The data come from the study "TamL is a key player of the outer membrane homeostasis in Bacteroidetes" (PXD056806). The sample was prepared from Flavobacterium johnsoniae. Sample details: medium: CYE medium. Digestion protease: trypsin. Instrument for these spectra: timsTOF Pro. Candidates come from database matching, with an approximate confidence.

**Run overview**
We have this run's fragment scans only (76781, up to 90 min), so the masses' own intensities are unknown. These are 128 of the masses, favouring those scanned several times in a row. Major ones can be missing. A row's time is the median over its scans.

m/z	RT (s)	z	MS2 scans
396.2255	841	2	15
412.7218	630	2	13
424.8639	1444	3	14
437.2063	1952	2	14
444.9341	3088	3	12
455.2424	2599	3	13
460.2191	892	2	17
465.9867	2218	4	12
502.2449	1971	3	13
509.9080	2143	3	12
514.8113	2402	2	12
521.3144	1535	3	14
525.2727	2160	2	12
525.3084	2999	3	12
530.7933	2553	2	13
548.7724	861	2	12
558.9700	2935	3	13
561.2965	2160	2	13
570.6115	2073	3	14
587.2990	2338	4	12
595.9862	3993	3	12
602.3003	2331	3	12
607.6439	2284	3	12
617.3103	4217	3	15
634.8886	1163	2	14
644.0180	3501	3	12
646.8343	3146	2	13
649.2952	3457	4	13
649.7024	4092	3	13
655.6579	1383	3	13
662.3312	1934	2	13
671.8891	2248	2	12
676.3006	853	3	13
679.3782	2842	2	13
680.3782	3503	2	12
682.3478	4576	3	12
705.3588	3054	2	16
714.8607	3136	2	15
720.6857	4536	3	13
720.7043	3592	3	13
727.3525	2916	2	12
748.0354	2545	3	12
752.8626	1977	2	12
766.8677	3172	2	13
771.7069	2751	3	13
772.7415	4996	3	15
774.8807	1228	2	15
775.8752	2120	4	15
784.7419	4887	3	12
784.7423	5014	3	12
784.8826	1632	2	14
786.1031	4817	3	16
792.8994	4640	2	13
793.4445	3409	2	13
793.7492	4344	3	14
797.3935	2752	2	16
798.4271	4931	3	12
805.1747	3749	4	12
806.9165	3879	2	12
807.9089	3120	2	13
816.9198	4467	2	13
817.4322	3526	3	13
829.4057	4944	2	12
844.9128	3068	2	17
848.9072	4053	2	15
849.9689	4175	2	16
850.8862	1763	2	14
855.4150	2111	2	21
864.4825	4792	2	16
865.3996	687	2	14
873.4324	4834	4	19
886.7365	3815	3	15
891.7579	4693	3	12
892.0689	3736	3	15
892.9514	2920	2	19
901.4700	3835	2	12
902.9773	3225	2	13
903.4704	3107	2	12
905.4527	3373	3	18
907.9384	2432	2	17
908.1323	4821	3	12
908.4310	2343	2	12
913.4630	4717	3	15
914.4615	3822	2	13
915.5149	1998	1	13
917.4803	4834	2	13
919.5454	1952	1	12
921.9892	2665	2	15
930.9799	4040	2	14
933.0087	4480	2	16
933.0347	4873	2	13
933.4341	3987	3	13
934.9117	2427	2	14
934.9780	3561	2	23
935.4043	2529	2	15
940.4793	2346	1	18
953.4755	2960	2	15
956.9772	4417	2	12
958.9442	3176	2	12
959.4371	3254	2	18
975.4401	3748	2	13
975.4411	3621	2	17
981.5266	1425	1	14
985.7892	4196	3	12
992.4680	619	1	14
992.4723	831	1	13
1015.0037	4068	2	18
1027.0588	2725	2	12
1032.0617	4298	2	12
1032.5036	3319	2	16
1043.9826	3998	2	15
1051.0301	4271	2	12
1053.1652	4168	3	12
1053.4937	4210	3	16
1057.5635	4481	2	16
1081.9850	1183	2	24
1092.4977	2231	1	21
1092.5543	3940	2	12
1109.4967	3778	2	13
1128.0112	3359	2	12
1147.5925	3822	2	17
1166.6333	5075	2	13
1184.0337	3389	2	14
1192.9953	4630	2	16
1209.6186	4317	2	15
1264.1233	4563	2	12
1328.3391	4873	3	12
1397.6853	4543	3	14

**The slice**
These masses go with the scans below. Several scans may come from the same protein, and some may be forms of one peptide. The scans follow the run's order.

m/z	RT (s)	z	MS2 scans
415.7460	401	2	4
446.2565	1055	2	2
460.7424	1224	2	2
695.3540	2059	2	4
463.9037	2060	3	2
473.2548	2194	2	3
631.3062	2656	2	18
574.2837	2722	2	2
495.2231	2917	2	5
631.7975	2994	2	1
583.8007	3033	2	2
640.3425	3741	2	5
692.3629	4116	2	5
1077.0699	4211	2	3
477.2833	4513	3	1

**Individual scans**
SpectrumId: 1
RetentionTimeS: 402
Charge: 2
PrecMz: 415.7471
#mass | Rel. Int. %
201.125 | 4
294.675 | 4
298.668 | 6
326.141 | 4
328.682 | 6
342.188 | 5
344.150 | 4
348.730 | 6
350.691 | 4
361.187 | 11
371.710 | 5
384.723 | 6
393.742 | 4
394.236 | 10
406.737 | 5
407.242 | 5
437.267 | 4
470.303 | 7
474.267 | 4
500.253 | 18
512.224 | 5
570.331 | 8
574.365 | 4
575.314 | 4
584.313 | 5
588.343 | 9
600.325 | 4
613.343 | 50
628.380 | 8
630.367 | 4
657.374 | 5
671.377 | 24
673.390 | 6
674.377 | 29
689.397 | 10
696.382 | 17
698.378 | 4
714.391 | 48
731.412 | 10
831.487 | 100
Hits:
#1 VTLRGER (0.35)
Protein: Large ribosomal subunit protein uL5 (rplE, A5FMY8), if the peptide is right
Fragment ions:
mz,ion
613.34,y5-17
714.39,y6-17
500.25,y4-17
361.19,y3
731.41,y6
470.30,b4
407.24,precursor-18^2+i
406.74,precursor-18^2
630.37,y5
201.13,b2
344.15,y3-17

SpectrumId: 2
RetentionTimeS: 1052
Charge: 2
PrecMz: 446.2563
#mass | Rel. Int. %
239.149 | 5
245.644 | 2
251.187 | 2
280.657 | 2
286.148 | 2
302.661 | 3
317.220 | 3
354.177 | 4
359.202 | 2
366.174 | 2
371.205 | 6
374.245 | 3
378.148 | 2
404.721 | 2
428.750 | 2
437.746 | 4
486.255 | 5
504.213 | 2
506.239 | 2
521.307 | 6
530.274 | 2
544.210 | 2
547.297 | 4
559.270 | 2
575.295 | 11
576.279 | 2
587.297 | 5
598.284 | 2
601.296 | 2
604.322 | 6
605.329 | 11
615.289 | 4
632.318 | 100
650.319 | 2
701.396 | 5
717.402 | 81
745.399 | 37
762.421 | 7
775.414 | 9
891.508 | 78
Hits:
#1 VRDFGGIK (0.99)
Protein: Large ribosomal subunit protein uL5 (rplE, A5FMY8)
Fragment ions:
mz,ion
632.32,b6
891.51,precursor
745.40,b7
575.30,b5
775.41,y7-17
604.32,a6
521.31,y5
371.21,b3
239.15,b2-17
615.29,b6-17
437.75,precursor-17^2
547.30,a5
354.18,b3-17
374.25,y4
317.22,y3

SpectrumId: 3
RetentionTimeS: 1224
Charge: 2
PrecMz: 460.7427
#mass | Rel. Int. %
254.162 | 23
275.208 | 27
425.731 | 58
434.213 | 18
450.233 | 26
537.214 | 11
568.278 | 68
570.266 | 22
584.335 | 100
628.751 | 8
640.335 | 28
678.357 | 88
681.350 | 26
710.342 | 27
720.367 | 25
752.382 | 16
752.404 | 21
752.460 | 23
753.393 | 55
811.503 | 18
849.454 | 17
Hits:
#1 APAIYETR (0.90)
Protein: a variant or close relative of Hypothetical lipoprotein (Fjoh_4779, A5FAI4)
Fragment ions:
mz,ion
568.28,y4
681.35,y5
752.40,y6
849.45,y7

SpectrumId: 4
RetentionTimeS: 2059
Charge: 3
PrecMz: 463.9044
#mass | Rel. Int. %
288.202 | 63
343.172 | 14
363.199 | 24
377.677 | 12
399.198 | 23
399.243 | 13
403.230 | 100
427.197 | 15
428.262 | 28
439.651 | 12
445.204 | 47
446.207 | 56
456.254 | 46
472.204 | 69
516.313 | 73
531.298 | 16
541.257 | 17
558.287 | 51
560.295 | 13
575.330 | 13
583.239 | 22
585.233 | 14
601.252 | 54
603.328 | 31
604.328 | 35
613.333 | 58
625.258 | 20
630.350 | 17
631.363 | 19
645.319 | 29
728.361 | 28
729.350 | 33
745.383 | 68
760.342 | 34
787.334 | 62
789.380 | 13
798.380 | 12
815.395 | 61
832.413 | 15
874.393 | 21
Hits:
#1 KNSDISDNLDLR (0.99)
Protein: Hypothetical lipoprotein (Fjoh_4779, A5FAI4)
Fragment ions:
mz,ion
403.23,y3
516.31,y4
745.38,y6
288.20,y2
815.40,y7-17
613.33,y5-17
558.29,b5
445.20,b4
760.34,b7
645.32,b6
728.36,y6-17
874.39,b8
630.35,y5
541.26,b5-17
832.41,y7
427.20,b4-18

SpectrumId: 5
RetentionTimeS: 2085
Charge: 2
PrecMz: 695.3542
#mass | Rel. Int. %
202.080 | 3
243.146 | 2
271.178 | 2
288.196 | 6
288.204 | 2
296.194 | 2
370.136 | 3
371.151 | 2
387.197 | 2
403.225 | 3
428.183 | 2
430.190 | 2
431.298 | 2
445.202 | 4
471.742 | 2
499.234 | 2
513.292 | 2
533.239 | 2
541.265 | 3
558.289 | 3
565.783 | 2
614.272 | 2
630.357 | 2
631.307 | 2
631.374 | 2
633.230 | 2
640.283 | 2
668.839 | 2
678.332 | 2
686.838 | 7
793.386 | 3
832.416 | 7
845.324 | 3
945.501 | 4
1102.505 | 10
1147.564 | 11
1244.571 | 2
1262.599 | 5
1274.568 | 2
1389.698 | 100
The same neutral mass as scan 4, at another charge and at about the same time. The peaks in common include scan 4's b4, b5, y2, y3, y5 and y7.
Hits:
#1 KNSDISDNLDLR (0.99)
Protein: Hypothetical lipoprotein (Fjoh_4779, A5FAI4)
Fragment ions:
mz,ion
1389.70,precursor
1147.56,y10
1102.51,b10
686.84,precursor-17^2
832.42,y7
945.50,y8
445.20,b4
558.29,b5
403.23,y3
541.27,b5-17
630.36,y5
243.15,b2
271.18,y2-17
288.20,y2
631.31,y11^2
1244.57,y11-17
428.18,b4-17

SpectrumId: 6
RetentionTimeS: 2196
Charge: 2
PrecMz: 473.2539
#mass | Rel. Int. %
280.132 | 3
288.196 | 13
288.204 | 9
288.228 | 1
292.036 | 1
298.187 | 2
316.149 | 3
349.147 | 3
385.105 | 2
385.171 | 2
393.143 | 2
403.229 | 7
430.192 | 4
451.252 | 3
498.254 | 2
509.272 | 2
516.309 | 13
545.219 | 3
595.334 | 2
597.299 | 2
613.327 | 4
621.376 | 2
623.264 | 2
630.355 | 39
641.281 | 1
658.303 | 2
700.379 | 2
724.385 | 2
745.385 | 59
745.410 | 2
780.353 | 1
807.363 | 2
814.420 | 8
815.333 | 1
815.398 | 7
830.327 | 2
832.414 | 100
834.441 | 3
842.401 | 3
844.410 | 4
Compared with scan 4, the neutral mass is about 444.20 Da lighter. Shared peaks include scan 4's y2, y3, y4, y5, y6 and y7. Shifted by that mass: scan 4's b7 to 316.15 (b3 here), b8 to 430.19 (b4 here).
Hits:
#1 ISDNLDLR (0.99)
Protein: Hypothetical lipoprotein (Fjoh_4779, A5FAI4)
Fragment ions:
mz,ion
832.41,y7
745.39,y6
630.36,y5
516.31,y4
288.20,y2
403.23,y3
430.19,b4
613.33,y5-17
316.15,b3
658.30,b6
641.28,b6-17

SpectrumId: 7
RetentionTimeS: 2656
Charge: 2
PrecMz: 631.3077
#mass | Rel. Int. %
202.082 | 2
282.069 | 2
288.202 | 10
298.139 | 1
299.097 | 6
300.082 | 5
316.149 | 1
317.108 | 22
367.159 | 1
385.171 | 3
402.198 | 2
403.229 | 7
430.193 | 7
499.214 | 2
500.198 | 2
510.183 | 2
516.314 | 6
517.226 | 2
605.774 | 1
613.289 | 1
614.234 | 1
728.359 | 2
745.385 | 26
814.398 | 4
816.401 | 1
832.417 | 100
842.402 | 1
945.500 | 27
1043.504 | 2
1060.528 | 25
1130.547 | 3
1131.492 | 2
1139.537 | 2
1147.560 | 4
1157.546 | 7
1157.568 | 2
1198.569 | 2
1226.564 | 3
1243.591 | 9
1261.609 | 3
Compared with scan 4, the neutral mass is about 128.09 Da lighter. The peaks in common include that scan's y2, y3, y4, y6 and y7. Shifted by that mass: that scan's b4 to 317.11 (b3 here), b5 to 430.19 (b4 here), b6 to 517.23 (b5 here).
Hits:
#1 NSDISDNLDLR (0.99)
Protein: Hypothetical lipoprotein (Fjoh_4779, A5FAI4)
Fragment ions:
mz,ion
832.42,y7
945.50,y8
745.39,y6
1060.53,y9
317.11,b3
288.20,y2
403.23,y3
430.19,b4
299.10,b3-18
516.31,y4
300.08,b3-17
814.40,y7-18
1147.56,y10
1261.61,precursor
402.20,a4
517.23,b5
500.20,b5-17
1043.50,y9-17
202.08,b2
499.21,b5-18
728.36,y6-17
298.14,int SDI-18
316.15,int SDI

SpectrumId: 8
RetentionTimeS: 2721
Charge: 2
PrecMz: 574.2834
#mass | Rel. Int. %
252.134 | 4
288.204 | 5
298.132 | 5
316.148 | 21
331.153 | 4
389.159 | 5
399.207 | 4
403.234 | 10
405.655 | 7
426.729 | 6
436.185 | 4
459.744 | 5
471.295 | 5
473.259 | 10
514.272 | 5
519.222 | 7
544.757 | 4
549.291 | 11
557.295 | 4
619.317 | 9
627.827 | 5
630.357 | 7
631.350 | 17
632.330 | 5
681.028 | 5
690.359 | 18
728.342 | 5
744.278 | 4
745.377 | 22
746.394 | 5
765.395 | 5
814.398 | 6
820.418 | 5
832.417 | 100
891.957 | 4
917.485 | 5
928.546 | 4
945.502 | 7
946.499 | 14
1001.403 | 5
Against scan 7, this peptide measures about 114.05 Da lighter. Recurring here: that scan's y2, y3, y6, y7 and y8. Moved by the same mass: scan 7's b4 to 316.15 (b3 here).
Hits:
#1 SDISDNLDLR (0.99)
Protein: Hypothetical lipoprotein (Fjoh_4779, A5FAI4)
Fragment ions:
mz,ion
832.42,y7
745.38,y6
316.15,b3
473.26,y8^2
403.23,y3
630.36,y5
945.50,y8
814.40,y7-18
288.20,y2

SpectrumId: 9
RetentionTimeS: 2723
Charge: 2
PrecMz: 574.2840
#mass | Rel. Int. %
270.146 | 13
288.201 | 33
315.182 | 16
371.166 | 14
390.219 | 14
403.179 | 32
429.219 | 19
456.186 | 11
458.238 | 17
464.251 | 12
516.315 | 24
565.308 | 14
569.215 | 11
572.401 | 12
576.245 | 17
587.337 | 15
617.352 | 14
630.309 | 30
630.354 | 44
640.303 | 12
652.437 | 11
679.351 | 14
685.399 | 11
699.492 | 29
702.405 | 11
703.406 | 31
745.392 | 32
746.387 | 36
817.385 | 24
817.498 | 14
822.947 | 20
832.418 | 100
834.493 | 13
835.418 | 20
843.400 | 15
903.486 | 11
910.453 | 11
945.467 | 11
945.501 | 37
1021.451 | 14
The same precursor as scan 8 and at about the same time. The peaks in common include scan 8's y2, y5, y6, y7 and y8.
Hits:
#1 SDISDNLDLR (0.99)
Protein: Hypothetical lipoprotein (Fjoh_4779, A5FAI4)
Fragment ions:
mz,ion
832.42,y7
630.35,y5
945.50,y8
288.20,y2
745.39,y6
403.18,b4
516.32,y4
464.25,y8-18^2

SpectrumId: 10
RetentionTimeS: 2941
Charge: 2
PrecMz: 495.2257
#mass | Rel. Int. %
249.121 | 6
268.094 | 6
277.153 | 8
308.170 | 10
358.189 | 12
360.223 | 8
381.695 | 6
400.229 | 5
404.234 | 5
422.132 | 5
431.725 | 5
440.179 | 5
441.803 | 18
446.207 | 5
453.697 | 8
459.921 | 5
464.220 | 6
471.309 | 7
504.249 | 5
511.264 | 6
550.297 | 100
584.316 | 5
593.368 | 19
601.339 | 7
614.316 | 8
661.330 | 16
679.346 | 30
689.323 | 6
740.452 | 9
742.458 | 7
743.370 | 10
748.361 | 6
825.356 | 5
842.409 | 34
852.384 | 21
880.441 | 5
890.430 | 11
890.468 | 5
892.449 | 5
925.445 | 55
Hits:
#1 M[Oxidation]YEFLDR (0.98)
Protein: Large ribosomal subunit protein uL5 (rplE, A5FMY8)
Fragment ions:
mz,ion
550.30,y4
842.41,y6
679.35,y5
661.33,y5-18
422.13,b3-18
440.18,int YEF

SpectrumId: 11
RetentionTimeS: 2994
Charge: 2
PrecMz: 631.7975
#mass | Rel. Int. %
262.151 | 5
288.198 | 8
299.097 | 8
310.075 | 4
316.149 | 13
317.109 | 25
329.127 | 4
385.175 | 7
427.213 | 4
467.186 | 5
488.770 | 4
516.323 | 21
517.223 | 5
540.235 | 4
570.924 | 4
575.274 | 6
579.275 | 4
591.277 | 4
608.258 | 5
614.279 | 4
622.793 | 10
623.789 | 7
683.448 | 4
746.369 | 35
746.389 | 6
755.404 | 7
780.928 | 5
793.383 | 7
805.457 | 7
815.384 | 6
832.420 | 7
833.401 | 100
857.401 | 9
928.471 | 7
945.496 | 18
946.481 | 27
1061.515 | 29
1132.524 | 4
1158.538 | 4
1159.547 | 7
Relative to scan 7, this peptide measures about 0.98 Da heavier. The peaks in common include that scan's b3, b5, y2 and y4. Moved by the same mass: that scan's y6 to 746.37, y7 to 833.40, y8 to 946.48, y9 to 1061.52.
Hits:
#1 NSDISDN[Deamidated]LDLR (0.98)
Protein: Hypothetical lipoprotein (Fjoh_4779, A5FAI4)
Fragment ions:
mz,ion
833.40,y7
746.37,y6
1061.52,y9
946.48,y8
317.11,b3
516.32,y4
316.15,int SDI
622.79,precursor-18^2
288.20,y2
299.10,b3-18
928.47,y8-18
815.38,y7-18
517.22,b5

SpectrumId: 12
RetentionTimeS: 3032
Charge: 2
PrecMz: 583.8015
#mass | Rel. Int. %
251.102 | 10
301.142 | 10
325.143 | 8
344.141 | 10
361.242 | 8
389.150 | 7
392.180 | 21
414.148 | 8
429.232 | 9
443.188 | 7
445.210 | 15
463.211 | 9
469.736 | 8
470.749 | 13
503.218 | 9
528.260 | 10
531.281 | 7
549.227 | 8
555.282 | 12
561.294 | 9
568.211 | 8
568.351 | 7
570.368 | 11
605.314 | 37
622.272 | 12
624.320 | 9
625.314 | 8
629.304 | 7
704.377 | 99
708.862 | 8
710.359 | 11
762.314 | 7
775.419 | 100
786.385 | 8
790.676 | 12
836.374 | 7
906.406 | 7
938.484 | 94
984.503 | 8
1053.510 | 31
Hits:
#1 IDYAVDELTK (0.99)
Protein: Large ribosomal subunit protein uL5 (rplE, A5FMY8)
Fragment ions:
mz,ion
775.42,y7
704.38,y6
938.48,y8
605.31,y5
1053.51,y9
392.18,b3
445.21,b4-18
344.14,int VDE
463.21,b4
469.74,y8^2
361.24,y3

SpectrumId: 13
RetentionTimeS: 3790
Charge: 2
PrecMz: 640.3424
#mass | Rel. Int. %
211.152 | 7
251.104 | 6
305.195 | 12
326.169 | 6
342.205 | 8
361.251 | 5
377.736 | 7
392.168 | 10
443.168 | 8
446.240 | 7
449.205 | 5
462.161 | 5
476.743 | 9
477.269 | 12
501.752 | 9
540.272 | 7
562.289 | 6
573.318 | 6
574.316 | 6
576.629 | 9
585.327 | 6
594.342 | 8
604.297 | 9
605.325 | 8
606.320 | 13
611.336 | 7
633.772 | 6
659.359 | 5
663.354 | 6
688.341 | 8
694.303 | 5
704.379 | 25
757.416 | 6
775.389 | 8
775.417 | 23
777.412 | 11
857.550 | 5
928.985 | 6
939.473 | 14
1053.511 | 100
Compared with scan 12, this peptide measures about 113.08 Da heavier. Recurring here: that scan's y3, y5, y6, y7 and y9.
Hits:
#1 LIDYAVDELTK (0.99)
Protein: Large ribosomal subunit protein uL5 (rplE, A5FMY8)
Fragment ions:
mz,ion
1053.51,y9
704.38,y6
775.42,y7
342.21,b3
605.33,y5
757.42,y7-18
449.21,int DYAV
361.25,y3

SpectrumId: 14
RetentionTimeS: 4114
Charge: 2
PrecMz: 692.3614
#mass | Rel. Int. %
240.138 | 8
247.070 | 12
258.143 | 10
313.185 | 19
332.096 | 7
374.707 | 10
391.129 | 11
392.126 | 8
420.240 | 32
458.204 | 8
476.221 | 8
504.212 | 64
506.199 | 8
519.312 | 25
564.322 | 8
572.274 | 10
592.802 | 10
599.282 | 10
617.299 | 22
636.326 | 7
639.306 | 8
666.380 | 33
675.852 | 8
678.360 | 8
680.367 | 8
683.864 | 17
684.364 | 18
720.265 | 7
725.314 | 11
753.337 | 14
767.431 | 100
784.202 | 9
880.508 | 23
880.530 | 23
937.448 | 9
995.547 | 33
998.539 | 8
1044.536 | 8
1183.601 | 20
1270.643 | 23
Hits:
#1 ISGMDITFVTTAK (0.99)
Protein: Large ribosomal subunit protein uL5 (rplE, A5FMY8)
Fragment ions:
mz,ion
767.43,y7
504.21,b5
995.55,y9
666.38,y6
420.24,y4
519.31,y5
880.51,y8
1270.64,y12
617.30,b6
1183.60,y11
391.13,int SGMD
258.14,b3
599.28,b6-18
240.14,b3-18

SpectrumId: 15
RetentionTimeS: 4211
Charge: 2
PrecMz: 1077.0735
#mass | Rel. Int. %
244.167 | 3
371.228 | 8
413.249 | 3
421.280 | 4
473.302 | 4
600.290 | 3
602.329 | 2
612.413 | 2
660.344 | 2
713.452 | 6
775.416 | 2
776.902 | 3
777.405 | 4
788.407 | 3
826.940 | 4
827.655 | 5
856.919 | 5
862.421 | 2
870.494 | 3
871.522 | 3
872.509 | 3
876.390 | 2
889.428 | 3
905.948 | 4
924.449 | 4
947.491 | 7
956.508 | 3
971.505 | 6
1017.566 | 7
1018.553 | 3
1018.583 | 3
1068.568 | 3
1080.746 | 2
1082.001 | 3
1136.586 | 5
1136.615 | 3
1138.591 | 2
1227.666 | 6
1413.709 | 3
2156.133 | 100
Hits:
#1 VISALKEEFGYTNVMQVPK (0.90)
Protein: Large ribosomal subunit protein uL5 (rplE, A5FMY8)
Fragment ions:
mz,ion
371.23,b4
1017.57,b9
1136.59,y10
905.95,b16^2
244.17,y2
1068.57,precursor-17^2
870.49,b8
612.41,b6
602.33,y5

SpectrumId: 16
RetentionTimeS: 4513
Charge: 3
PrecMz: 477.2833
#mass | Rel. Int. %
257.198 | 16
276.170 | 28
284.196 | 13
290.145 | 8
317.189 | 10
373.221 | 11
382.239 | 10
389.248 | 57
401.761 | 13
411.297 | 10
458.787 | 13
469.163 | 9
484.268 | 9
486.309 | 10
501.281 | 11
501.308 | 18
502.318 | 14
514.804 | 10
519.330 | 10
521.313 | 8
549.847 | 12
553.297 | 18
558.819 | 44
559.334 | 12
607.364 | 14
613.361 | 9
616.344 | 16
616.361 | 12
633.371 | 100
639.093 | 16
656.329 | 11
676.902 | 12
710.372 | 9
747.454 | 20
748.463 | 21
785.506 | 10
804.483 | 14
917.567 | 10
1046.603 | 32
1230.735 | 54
Hits:
#1 SLLAELGLPFKKN (0.90)
Protein: Large ribosomal subunit protein uL5 (rplE, A5FMY8)
Fragment ions:
mz,ion
633.37,y5
389.25,y3
558.82,y10^2
616.34,y5-17
458.79,y8^2
284.20,int LGL
373.22,int PFK
317.19,y5^2
486.31,int LPFK

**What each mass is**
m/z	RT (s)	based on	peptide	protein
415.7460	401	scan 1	VTLRGER (only a guess)	rplE, if the peptide is right
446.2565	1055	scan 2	VRDFGGIK	rplE
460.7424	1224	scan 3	APAIYETR	a variant or close relative of Hypothetical lipoprotein (A5FAI4)
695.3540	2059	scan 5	KNSDISDNLDLR	Hypothetical lipoprotein (A5FAI4)
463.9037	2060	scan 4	KNSDISDNLDLR	Hypothetical lipoprotein (A5FAI4)
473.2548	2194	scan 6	ISDNLDLR	Hypothetical lipoprotein (A5FAI4)
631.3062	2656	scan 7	NSDISDNLDLR	Hypothetical lipoprotein (A5FAI4)
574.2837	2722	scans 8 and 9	SDISDNLDLR	Hypothetical lipoprotein (A5FAI4)
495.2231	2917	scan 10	M[Oxidation]YEFLDR	rplE
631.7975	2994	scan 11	NSDISDN[Deamidated]LDLR	Hypothetical lipoprotein (A5FAI4)
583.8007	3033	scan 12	IDYAVDELTK	rplE
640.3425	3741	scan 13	LIDYAVDELTK	rplE
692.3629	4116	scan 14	ISGMDITFVTTAK	rplE
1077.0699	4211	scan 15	VISALKEEFGYTNVMQVPK	rplE
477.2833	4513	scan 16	SLLAELGLPFKKN	rplE

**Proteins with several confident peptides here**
- Scans 2, 10, 12, 13, 14, 15 and 16: 7 peptides of Large ribosomal subunit protein uL5 (rplE, A5FMY8). These scans cover residues 15-33, 52-62, 99-105, 114-121, 152-164 and 171-183 of its 183 residues. Scan 1 may belong here too.
- Scans 3, 4, 5, 6, 7, 8, 9 and 11: 5 peptides of Hypothetical lipoprotein (Fjoh_4779, A5FAI4) or of its close relatives.